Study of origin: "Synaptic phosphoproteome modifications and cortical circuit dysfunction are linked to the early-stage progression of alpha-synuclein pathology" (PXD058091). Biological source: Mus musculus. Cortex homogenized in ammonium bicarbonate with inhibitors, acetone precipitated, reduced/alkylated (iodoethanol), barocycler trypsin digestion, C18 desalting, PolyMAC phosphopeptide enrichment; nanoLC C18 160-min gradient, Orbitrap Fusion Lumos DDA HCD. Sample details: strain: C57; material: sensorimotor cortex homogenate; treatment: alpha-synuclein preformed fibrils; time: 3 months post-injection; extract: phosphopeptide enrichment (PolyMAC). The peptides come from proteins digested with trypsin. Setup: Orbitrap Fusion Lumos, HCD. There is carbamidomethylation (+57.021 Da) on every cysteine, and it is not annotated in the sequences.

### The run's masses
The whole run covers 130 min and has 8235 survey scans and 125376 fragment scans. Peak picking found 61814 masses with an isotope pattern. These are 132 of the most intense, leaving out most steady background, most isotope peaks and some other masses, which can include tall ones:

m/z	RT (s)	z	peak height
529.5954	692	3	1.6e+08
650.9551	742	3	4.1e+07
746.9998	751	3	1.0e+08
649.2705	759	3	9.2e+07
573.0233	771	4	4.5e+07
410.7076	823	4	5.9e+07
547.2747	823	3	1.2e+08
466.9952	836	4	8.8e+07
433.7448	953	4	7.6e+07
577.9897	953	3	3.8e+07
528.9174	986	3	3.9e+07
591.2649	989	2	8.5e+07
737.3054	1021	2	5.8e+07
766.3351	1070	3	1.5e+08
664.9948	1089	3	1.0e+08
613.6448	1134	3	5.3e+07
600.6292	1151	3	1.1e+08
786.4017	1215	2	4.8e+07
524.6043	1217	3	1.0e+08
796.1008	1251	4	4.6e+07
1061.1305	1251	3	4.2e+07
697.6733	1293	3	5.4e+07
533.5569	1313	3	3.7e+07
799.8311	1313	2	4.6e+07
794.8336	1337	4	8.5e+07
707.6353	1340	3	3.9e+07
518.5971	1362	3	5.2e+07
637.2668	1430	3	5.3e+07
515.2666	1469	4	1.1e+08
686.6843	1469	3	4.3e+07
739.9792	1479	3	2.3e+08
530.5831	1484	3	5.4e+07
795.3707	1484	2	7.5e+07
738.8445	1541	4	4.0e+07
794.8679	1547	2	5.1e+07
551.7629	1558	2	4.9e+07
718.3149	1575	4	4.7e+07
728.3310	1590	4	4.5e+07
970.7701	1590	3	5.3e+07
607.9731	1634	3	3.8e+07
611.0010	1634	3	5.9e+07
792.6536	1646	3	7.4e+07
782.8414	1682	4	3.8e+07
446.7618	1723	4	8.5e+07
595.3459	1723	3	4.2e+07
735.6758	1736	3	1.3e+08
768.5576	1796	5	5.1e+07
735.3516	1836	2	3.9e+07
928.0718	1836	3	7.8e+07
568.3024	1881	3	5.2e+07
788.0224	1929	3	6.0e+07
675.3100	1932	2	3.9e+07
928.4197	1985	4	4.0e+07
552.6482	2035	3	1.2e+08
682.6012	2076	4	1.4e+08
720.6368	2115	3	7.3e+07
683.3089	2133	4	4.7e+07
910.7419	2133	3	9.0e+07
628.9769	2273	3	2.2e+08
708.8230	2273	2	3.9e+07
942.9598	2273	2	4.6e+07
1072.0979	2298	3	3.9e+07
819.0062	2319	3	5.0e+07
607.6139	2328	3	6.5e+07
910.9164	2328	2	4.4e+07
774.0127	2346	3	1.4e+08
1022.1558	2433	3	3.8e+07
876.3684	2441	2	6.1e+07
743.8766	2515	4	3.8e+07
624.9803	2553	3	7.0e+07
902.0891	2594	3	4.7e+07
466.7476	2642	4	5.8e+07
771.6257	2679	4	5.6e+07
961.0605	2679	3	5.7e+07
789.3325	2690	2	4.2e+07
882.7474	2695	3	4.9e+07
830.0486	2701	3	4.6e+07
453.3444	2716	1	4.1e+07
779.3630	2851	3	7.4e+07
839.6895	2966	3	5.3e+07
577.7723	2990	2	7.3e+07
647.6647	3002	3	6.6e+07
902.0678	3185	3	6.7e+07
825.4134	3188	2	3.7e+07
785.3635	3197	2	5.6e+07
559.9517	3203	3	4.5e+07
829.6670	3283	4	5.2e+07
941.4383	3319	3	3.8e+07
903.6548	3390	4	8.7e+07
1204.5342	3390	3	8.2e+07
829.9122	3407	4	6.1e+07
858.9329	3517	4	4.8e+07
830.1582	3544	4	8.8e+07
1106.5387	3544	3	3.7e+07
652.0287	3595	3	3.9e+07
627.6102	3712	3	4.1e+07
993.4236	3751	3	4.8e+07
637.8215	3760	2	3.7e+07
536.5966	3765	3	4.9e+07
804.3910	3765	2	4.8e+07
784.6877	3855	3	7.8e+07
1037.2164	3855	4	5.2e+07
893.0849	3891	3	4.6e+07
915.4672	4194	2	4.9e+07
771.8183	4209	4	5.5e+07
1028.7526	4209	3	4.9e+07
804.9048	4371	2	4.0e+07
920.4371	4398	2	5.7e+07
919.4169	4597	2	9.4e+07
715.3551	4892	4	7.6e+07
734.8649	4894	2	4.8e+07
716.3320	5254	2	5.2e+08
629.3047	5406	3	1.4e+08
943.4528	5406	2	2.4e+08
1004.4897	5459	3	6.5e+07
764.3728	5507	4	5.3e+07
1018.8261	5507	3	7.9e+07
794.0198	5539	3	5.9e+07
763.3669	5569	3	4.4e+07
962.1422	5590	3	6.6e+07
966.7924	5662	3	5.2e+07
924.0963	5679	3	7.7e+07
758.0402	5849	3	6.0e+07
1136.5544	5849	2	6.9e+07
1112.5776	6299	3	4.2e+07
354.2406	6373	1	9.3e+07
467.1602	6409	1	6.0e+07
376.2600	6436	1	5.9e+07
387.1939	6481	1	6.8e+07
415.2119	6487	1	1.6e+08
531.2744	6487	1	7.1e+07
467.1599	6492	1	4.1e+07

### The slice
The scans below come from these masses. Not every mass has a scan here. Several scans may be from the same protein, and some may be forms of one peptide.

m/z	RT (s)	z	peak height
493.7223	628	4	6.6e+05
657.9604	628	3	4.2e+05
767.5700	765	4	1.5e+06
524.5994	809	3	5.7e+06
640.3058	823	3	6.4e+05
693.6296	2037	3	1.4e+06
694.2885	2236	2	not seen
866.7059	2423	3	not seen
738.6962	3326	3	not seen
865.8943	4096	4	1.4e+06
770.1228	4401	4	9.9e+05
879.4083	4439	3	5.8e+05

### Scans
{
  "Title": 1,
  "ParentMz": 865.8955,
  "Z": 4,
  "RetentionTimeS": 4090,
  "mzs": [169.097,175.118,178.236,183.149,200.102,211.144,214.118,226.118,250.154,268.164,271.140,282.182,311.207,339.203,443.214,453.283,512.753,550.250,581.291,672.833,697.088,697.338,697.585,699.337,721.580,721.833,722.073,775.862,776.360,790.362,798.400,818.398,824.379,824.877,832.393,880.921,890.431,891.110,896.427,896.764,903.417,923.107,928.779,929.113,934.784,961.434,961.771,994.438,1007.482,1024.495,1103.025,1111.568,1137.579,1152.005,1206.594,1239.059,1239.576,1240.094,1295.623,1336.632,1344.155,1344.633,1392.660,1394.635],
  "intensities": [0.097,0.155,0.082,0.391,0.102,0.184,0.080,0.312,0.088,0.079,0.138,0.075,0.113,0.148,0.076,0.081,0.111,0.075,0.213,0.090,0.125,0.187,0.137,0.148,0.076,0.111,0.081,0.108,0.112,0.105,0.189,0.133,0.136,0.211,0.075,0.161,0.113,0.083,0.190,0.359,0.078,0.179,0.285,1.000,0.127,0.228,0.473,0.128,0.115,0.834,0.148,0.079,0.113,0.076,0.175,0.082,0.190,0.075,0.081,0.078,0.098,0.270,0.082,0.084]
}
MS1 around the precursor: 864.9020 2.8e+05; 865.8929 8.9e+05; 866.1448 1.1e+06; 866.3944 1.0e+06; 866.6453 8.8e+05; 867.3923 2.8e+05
Best hit: AAAGPLPPISADTRDQFGS(ph)SHS(ph)LPEVQQHMR (outside chance) or AAAGPLPPIS(ph)ADTRDQFGSSHS(ph)LPEVQQHMR (outside chance) or AAAGPLPPISADTRDQFGSS(ph)HS(ph)LPEVQQHMR (outside chance) or AAAGPLPPISADT(ph)RDQFGSSHS(ph)LPEVQQHMR (outside chance)
Protein: Protein piccolo (Pclo, Q9QYX7), if the peptide is right
Peak annotations for the leading candidate: y8 = 1024.50 | internal-AGP = 226.12 | internal-PPISAD = 581.29 | y6 = 798.40 | y10-H3PO4 = 1206.59 | y1 = 175.12 | internal-AGPL = 339.20 | y5 = 699.34 | b4 = 271.14 | y8-NH3 = 1007.48 | y9 = 1137.58 | y8 2+ = 512.75 | internal-AAG = 200.10 | b3 = 214.12 | internal-GPL = 268.16 | y3 = 443.21

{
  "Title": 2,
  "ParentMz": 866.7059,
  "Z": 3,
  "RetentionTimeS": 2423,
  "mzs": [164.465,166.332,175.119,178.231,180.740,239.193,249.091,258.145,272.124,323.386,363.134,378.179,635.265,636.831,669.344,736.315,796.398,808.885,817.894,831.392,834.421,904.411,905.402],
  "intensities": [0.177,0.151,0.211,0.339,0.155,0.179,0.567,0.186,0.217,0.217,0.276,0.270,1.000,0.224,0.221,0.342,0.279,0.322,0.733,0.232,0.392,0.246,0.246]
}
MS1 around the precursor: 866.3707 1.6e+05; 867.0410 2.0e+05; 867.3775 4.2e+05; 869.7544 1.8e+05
Best hit: M(ox)TNLQAAQGHVSCLS(ph)PATPCCAK (favoured) or M(ox)TNLQAAQGHVS(ph)CLSPATPCCAK (outside chance)
Protein: Adhesion G protein-coupled receptor A1 (Adgra1, Q8C4G9)
Peak annotations for the leading candidate: y5 = 635.27 | b2 = 249.09 | y6 = 736.32 | b3 = 363.13 | y3 = 378.18 | y8 = 904.41

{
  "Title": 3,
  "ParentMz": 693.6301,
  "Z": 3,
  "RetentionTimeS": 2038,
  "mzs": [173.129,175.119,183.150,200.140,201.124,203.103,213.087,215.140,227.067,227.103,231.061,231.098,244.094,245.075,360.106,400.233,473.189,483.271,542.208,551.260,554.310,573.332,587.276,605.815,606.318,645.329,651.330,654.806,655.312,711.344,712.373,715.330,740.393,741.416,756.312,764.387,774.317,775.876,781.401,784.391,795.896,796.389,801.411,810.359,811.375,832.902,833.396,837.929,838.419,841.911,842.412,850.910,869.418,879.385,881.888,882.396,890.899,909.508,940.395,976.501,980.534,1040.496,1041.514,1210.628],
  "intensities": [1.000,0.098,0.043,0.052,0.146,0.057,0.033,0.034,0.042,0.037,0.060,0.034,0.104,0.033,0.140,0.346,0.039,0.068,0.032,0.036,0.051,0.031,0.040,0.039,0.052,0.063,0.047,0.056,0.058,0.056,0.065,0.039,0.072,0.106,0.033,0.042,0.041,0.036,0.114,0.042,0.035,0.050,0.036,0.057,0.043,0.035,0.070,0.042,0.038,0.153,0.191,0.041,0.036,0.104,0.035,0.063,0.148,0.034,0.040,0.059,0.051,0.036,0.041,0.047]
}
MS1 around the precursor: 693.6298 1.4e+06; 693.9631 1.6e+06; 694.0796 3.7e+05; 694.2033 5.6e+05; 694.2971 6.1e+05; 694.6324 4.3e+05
Best hit: DQFGSSHS(ph)LPEVQQHM(ox)R (uncertain) or DQFGS(ph)SHSLPEVQQHM(ox)R (outside chance) or DQFGSS(ph)HSLPEVQQHM(ox)R (outside chance)
Protein: Protein piccolo (Pclo, Q9QYX7)
Peak annotations for the leading candidate: b2 = 244.09 | y1 = 175.12 | y8-CH4SO = 976.50 | y5-CH4SO = 651.33 | b2-NH3 = 227.07 | y4 = 587.28 | y5 = 715.33 | y15-H3PO4 2+ = 869.42 | y8 = 1040.50

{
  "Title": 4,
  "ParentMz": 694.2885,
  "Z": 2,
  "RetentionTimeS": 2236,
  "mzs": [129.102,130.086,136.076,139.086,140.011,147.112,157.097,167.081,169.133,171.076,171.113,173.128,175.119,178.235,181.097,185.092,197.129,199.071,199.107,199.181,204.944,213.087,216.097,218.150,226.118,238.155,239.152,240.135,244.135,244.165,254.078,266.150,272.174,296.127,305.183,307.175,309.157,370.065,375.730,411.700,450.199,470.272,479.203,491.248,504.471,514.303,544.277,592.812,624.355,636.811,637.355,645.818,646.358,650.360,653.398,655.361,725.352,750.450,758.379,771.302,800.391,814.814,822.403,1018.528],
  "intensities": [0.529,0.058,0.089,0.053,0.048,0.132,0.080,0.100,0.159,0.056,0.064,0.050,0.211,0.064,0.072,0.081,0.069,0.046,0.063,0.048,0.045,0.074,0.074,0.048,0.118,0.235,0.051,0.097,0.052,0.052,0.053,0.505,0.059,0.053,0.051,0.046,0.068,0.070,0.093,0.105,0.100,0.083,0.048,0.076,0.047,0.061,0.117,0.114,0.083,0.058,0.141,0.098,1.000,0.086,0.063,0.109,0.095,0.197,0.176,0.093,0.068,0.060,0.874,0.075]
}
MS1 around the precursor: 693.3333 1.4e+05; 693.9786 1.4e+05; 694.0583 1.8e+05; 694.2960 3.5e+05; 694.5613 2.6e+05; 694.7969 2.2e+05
Best hit: DSS(ph)PVPSFGEGTK (probable) or DS(ph)SPVPSFGEGTK (outside chance)
Protein: Family with sequence similarity 98, member C (Fam98c, E9PYD1)
Peak annotations for the leading candidate: y8 = 822.40 | y1-H2O = 129.10 | y1 = 147.11 | y11-H3PO4 2+ = 544.28 | y8 2+ = 411.70 | y7 = 725.35 | y5 = 491.25 | y10 = 1018.53 | b3 = 370.07 | y1-NH3 = 130.09 | y3 = 305.18

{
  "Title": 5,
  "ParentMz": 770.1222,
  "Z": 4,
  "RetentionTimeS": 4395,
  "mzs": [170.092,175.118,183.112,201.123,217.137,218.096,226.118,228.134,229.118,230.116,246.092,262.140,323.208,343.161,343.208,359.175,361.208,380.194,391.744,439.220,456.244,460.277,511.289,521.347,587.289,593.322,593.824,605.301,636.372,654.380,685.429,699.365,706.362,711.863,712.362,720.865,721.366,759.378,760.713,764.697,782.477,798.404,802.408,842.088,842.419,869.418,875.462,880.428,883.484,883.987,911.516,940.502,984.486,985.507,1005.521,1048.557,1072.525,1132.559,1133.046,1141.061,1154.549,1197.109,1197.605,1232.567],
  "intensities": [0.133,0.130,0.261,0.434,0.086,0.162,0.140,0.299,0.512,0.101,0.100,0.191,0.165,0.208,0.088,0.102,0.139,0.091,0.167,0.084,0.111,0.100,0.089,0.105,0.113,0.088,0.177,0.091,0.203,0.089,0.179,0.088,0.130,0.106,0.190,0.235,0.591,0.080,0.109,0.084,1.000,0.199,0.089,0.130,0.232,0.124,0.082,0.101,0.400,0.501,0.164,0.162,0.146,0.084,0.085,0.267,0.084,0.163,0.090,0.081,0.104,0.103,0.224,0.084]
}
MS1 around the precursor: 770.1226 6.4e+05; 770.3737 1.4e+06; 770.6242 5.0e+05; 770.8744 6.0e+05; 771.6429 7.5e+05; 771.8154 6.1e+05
Best hit: LDLNMLS(ph)DSENPQHLELHEPPKVVDK (favoured) or LDLNMLSDS(ph)ENPQHLELHEPPKVVDK (outside chance)
Protein: Protein piccolo (Pclo, Q9QYX7)
Peak annotations for the leading candidate: y7 = 782.48 | b2 = 229.12 | y15 2+ iso1 = 883.99 | a2 = 201.12 | y15 2+ = 883.48 | y18 2+ = 1048.56 | y21-H3PO4 2+ iso1 = 1197.61 | internal-DLN = 343.16 | internal-PPKVVD = 636.37 | y2 = 262.14 | y6 = 685.43 | y7 2+ = 391.74 | internal-PPK = 323.21 | y8 = 911.52 | y16 2+ = 940.50 | y3 = 361.21 | b5 = 587.29 | b4 = 456.24 | internal-PPKVV = 521.35 | y21-H3PO4 2+ = 1197.11 | internal-LNM = 359.18 | y4 = 460.28 | internal-HLE = 380.19 | internal-PQHLE = 605.30 | y18 3+ = 699.37 | b4-NH3 = 439.22

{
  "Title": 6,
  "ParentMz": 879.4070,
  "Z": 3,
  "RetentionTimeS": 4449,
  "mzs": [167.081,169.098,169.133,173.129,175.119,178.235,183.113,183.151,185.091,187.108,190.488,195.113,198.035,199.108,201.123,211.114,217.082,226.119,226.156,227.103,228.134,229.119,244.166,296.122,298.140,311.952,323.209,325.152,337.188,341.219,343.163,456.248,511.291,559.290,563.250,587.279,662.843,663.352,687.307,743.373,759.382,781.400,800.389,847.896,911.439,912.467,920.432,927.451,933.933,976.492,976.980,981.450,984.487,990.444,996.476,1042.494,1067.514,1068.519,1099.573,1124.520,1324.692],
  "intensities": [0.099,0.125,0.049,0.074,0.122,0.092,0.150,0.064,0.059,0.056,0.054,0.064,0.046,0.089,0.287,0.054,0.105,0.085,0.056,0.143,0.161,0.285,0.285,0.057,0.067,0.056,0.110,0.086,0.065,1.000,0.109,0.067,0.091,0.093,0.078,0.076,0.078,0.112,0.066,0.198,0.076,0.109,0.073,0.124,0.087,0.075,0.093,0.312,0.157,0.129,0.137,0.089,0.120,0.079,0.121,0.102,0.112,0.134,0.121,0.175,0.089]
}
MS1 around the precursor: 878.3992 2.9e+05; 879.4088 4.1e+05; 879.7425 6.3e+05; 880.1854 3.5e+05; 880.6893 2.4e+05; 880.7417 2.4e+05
Best hit: LDLNMLS(ph)DSENPQHLELHEPPK (uncertain) or LDLNMLSDS(ph)ENPQHLELHEPPK (uncertain)
Protein: Protein piccolo (Pclo, Q9QYX7)
Peak annotations for the leading candidate: y3 = 341.22 | a2 = 201.12 | b2 = 229.12 | y2 = 244.17 | y17-H3PO4 2+ = 976.49 | y9 = 1099.57 | y3-H2O = 323.21 | internal-DLN = 343.16 | a5 = 559.29 | y11 = 1324.69 | y11 2+ = 662.84 | b5 = 587.28 | b4 = 456.25 | y2-H2O = 226.16

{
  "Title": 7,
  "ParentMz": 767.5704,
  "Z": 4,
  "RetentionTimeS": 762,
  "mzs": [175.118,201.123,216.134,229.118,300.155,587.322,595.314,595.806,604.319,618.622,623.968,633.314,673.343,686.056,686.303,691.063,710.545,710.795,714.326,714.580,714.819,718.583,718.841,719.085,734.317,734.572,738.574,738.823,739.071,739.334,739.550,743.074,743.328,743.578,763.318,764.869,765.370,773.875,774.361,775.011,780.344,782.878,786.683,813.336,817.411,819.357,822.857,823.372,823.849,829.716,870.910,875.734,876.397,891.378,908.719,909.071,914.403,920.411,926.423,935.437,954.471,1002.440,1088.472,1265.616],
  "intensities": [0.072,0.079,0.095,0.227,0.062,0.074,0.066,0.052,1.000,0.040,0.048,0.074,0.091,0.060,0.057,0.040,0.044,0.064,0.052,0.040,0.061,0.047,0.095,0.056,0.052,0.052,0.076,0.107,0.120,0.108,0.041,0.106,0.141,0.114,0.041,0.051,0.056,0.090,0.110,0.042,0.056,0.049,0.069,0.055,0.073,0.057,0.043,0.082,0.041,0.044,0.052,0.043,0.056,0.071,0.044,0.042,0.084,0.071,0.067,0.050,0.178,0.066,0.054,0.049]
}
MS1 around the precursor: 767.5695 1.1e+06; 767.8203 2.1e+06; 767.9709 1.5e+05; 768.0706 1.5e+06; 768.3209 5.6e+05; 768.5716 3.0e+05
Best hit: IDASKNEEDEGHS(ph)NSS(ph)PRHTEAAAAQR (uncertain) or IDASKNEEDEGHSNS(ph)S(ph)PRHTEAAAAQR (outside chance) or IDAS(ph)KNEEDEGHSNSS(ph)PRHTEAAAAQR (outside chance)
Protein: Heterogeneous nuclear ribonucleoprotein D0 (Hnrnpd, Q60668)
Peak annotations for the leading candidate: y11 2+ = 604.32 | b2 = 229.12 | y9 = 954.47 | prec-H3PO4 4+ iso1 = 743.33 | prec-H3PO4 4+ iso2 = 743.58 | prec-H3PO4 4+ = 743.07 | internal-SK = 216.13 | a2 = 201.12 | y6 = 587.32 | y8 = 817.41 | y1 = 175.12 | y11-H2O 2+ = 595.31 | b9 = 1002.44 | b3 = 300.16 | y11-NH3 2+ = 595.81 | y15-H3PO4 2+ = 822.86 | prec-NH3 4+ = 763.32

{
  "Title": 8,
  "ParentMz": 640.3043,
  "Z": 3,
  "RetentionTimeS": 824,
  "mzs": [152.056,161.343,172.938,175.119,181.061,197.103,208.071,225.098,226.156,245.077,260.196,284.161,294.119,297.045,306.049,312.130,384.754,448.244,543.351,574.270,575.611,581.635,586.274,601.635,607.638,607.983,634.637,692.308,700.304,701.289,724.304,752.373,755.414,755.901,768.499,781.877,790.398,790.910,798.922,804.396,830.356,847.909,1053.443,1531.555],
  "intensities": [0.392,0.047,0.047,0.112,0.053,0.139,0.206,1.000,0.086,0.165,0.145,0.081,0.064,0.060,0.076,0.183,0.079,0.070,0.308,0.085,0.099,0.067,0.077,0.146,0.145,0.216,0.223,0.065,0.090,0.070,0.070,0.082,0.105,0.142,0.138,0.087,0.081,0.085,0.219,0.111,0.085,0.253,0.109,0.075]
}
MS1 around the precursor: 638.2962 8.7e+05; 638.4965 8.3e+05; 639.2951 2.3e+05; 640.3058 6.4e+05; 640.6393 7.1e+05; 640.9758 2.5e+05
Best hit: SHSSQNSQQS(ph)PKPSVIK (favoured) or SHSSQNS(ph)QQSPKPSVIK (outside chance)
Protein: Protein piccolo (Pclo, Q9QYX7)
Peak annotations for the leading candidate: b2 = 225.10 | y5 = 543.35 | y15 2+ = 847.91 | prec-NH3 3+ = 634.64 | y15-H3PO4 2+ = 798.92 | b3 = 312.13 | y2 = 260.20 | a2 = 197.10 | y7 = 768.50 | y14 2+ = 804.40 | b10-H3PO4 = 1053.44 | internal-PK = 226.16 | b15 2+ = 830.36 | internal-PSV = 284.16 | y7 2+ = 384.75 | b3-H2O = 294.12

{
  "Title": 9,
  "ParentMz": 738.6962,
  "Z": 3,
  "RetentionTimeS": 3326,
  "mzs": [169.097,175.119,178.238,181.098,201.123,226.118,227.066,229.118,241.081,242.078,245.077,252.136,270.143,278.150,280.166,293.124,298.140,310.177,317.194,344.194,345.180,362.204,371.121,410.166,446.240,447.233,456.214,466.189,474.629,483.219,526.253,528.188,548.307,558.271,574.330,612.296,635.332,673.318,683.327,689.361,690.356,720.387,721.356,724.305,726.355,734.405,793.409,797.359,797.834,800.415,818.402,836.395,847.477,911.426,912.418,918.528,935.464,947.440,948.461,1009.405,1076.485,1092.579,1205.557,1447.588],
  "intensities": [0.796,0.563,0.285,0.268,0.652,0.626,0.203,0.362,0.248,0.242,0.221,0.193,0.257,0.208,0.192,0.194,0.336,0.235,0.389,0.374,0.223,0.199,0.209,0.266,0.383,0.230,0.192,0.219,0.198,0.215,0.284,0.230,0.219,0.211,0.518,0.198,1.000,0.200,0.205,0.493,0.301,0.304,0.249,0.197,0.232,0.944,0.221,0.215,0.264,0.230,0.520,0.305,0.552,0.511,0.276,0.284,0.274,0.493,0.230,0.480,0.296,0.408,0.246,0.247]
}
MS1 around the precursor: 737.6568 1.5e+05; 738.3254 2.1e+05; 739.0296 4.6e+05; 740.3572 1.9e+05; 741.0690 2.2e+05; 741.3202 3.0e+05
Best hit: GVS(ph)QEKDGQISSAIVSSVQSK (secure)
Protein: Splicing factor, suppressor of white-apricot homolog (Sfswap, Q3USH5)
Peak annotations: y6 = 635.33 | y7 = 734.41 | b3-H3PO4 = 226.12 | y8 = 847.48 | b9-H3PO4 = 911.43 | b9 = 1009.41 | y11 = 1092.58 | y3-H2O = 344.19 | y9 = 918.53 | b7-H3PO4 = 726.36 | y3-NH3 = 345.18 | y5 = 548.31 | b5-H3PO4 = 483.22 | y3 = 362.20 | b9-H3PO4 2+ = 456.21

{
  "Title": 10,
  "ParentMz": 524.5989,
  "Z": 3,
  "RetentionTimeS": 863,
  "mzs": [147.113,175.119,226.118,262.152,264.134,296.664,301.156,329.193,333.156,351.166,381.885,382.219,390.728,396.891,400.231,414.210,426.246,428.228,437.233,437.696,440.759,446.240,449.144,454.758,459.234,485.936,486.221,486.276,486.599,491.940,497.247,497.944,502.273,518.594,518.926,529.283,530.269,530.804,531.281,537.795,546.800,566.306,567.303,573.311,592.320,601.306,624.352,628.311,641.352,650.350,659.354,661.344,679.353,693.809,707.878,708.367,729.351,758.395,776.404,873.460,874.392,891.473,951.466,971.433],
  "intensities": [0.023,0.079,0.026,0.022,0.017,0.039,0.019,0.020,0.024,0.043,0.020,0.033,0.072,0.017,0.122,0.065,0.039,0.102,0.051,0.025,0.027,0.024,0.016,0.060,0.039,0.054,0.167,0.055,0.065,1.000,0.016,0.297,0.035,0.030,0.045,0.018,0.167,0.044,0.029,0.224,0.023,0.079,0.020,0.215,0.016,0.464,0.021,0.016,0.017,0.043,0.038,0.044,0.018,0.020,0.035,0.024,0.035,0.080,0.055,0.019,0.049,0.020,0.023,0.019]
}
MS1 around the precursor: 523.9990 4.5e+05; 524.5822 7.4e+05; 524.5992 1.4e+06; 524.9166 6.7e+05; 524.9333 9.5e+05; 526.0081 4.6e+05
Best hit: RQEPLRQPS(ph)PQR (secure)
Protein: Neuroligin-3 (Nlgn3, Q8BYM5)
Peak annotations: prec-H3PO4 3+ = 491.94 | b9-H3PO4 2+ = 537.80 | y3 = 400.23 | y1 = 175.12 | y5-H3PO4 = 566.31 | b6 2+ = 390.73 | b3 = 414.21 | b7 2+ = 454.76 | prec-NH3 3+ = 518.93 | y9-H3PO4 2+ = 530.80 | b11-H3PO4 2+ = 650.35 | y11-H3PO4 2+ = 659.35 | y3-H2O = 382.22 | prec-H2O 3+ = 518.59 | internal-QP = 226.12 | b7-NH3 2+ = 446.24 | b5 = 624.35 | b7-NH3 = 891.47

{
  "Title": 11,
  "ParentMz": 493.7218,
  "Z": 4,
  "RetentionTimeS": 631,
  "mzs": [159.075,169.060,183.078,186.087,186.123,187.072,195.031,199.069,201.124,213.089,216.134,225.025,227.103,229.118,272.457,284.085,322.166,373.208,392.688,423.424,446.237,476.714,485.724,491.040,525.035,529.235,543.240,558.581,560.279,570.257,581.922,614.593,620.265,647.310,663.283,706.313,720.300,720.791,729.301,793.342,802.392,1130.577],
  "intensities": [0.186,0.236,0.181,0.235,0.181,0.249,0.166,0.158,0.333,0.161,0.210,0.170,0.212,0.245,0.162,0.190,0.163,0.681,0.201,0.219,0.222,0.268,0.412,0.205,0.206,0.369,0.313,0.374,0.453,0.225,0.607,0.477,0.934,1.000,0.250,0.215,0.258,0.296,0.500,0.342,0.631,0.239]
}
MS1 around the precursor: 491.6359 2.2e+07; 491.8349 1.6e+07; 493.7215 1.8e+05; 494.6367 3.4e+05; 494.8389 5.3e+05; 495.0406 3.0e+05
Best hit: IDASKNEEDEGHSNSSPR (secure)
Protein: Heterogeneous nuclear ribonucleoprotein D0 (Hnrnpd, Q60668)
Peak annotations: y6 = 647.31 | y17 3+ = 620.27 | y16 3+ = 581.92 | y13 2+ = 729.30 | y5 = 560.28 | y9 2+ = 485.72 | y14 3+ = 529.24 | y14 2+ = 793.34 | a2 = 201.12 | y10 2+ = 543.24 | y13-NH3 2+ = 720.79 | y9-H2O 2+ = 476.71 | y13-H2O 2+ = 720.30 | b12 2+ = 663.28 | internal-DA = 187.07 | b2 = 229.12 | y4 = 446.24 | internal-SK = 216.13 | y7 2+ = 392.69 | internal-AS = 159.08

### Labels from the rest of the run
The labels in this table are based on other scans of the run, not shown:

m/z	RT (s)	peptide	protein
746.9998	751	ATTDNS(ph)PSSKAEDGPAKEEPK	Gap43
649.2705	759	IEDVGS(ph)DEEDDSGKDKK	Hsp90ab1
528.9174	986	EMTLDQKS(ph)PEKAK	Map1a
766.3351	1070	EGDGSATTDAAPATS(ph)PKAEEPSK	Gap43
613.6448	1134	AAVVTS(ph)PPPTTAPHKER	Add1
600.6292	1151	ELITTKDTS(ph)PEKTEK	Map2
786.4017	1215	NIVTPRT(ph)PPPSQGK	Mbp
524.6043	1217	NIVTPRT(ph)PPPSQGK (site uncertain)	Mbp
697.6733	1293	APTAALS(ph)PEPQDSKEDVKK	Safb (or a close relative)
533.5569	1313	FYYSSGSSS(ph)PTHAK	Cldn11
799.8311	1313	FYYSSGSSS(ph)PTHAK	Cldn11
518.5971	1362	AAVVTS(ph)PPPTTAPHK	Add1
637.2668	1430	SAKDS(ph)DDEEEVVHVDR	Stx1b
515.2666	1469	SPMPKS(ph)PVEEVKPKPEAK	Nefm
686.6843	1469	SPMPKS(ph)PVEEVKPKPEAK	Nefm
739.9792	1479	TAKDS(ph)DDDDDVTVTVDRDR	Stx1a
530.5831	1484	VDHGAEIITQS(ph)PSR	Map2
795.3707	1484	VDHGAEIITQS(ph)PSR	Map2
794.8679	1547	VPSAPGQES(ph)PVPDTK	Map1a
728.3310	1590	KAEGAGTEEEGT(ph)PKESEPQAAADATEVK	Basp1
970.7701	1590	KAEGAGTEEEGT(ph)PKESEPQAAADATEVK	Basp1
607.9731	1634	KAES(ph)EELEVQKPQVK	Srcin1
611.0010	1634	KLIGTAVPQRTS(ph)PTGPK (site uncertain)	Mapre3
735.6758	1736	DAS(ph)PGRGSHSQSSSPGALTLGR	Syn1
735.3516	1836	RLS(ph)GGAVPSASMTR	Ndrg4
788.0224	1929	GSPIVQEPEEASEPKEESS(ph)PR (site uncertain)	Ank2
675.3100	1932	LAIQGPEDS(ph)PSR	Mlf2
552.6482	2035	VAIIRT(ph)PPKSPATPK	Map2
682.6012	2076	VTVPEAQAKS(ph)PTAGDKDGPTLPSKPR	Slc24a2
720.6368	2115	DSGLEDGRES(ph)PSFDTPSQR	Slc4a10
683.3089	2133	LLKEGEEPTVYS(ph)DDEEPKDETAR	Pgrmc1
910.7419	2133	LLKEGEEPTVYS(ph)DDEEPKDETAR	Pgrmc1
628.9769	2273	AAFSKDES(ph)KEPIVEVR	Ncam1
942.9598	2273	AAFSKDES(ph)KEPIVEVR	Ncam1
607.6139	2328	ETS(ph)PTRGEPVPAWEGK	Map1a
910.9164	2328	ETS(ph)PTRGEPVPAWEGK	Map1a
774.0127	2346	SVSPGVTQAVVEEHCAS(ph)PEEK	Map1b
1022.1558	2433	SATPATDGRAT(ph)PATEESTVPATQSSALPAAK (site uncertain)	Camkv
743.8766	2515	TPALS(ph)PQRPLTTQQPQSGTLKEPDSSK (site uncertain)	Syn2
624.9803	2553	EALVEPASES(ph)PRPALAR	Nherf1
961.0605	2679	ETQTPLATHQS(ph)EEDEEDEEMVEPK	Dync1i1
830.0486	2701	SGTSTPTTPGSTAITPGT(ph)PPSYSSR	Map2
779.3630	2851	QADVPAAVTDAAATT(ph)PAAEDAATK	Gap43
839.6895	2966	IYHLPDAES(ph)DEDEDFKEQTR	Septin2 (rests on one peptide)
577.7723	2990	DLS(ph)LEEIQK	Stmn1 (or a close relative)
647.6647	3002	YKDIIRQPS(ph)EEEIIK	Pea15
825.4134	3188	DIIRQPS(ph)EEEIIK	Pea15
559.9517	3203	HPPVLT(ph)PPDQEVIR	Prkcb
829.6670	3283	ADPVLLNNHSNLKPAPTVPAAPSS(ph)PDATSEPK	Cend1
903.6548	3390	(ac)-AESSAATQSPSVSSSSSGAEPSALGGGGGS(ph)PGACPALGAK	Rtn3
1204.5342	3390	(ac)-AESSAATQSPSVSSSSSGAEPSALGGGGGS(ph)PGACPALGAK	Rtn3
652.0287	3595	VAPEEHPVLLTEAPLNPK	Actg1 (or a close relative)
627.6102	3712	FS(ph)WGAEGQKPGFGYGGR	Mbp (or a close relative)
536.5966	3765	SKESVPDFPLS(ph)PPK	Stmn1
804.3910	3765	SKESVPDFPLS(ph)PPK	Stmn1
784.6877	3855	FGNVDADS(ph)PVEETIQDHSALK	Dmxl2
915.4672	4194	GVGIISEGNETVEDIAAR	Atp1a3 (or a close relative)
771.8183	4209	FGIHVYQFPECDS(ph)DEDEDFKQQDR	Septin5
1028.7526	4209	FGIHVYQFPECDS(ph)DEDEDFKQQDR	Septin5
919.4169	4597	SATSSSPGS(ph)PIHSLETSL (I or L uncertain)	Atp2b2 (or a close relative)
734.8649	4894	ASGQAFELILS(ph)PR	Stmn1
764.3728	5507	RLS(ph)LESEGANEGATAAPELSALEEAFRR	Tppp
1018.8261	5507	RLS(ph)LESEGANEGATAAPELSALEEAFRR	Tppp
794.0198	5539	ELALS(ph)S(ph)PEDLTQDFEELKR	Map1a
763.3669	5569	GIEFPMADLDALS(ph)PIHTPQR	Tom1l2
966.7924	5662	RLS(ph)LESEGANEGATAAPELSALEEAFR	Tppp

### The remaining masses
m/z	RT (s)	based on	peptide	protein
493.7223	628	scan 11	IDASKNEEDEGHSNSSPR	Hnrnpd
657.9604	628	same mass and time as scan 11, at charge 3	IDASKNEEDEGHSNSSPR	Hnrnpd
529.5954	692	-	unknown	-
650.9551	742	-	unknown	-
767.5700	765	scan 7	IDASKNEEDEGHS(ph)NSS(ph)PRHTEAAAAQR (site uncertain)	Hnrnpd
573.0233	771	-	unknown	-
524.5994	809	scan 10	RQEPLRQPS(ph)PQR	Nlgn3
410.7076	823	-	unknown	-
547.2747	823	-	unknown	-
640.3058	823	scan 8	SHSSQNSQQS(ph)PKPSVIK (site uncertain)	Pclo
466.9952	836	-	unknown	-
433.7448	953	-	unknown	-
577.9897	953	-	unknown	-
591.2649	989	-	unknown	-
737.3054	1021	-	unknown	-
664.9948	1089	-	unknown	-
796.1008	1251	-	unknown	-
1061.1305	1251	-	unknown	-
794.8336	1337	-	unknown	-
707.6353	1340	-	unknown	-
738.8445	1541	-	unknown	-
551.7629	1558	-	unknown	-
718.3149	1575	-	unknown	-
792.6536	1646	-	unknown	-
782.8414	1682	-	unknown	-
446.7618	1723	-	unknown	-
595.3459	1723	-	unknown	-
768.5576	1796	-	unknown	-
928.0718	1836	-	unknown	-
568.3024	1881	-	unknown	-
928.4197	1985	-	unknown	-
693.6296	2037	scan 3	DQFGSSHS(ph)LPEVQQHM(ox)R (site uncertain)	Pclo
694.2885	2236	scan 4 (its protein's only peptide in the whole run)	DSS(ph)PVPSFGEGTK (site uncertain)	Fam98c (rests on one peptide)
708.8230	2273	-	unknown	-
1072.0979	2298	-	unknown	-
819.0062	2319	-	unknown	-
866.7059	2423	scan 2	M(ox)TNLQAAQGHVSCLS(ph)PATPCCAK (site uncertain)	Adgra1
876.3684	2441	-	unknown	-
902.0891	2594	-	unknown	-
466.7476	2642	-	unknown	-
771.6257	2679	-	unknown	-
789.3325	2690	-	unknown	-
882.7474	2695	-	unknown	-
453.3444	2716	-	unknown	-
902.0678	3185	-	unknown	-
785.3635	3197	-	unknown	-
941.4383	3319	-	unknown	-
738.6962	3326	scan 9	GVS(ph)QEKDGQISSAIVSSVQSK	Sfswap
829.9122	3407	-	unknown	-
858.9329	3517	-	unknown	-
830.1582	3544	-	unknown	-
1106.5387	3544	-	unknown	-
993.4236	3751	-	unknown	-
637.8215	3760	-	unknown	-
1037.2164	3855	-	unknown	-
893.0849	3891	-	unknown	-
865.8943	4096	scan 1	AAAGPLPPISADTRDQFGS(ph)SHS(ph)LPEVQQHMR (only a guess)	Pclo, if the peptide is right
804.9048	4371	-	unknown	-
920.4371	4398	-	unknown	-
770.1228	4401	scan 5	LDLNMLS(ph)DSENPQHLELHEPPKVVDK (site uncertain)	Pclo
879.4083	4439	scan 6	LDLNMLS(ph)DSENPQHLELHEPPK (site uncertain)	Pclo
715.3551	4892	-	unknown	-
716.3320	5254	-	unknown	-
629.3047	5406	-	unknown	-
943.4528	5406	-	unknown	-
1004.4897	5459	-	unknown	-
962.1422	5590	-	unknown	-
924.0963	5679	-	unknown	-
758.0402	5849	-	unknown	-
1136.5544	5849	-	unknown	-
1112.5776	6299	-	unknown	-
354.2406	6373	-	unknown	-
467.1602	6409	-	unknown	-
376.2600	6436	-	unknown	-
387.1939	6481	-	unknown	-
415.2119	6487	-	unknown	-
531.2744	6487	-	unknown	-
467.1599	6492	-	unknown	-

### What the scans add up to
- Scans 3, 5, 6 and 8: 4 peptides of Protein piccolo (Pclo, Q9QYX7). These scans cover residues 4318-4334, 4516-4541 and 4765-4781 of its 5068 residues. Scan 1 may belong here too.
- Scans 7 and 11: 2 peptides of Heterogeneous nuclear ribonucleoprotein D0 (Hnrnpd, Q60668). These scans cover residues 68-94 of its 355 residues.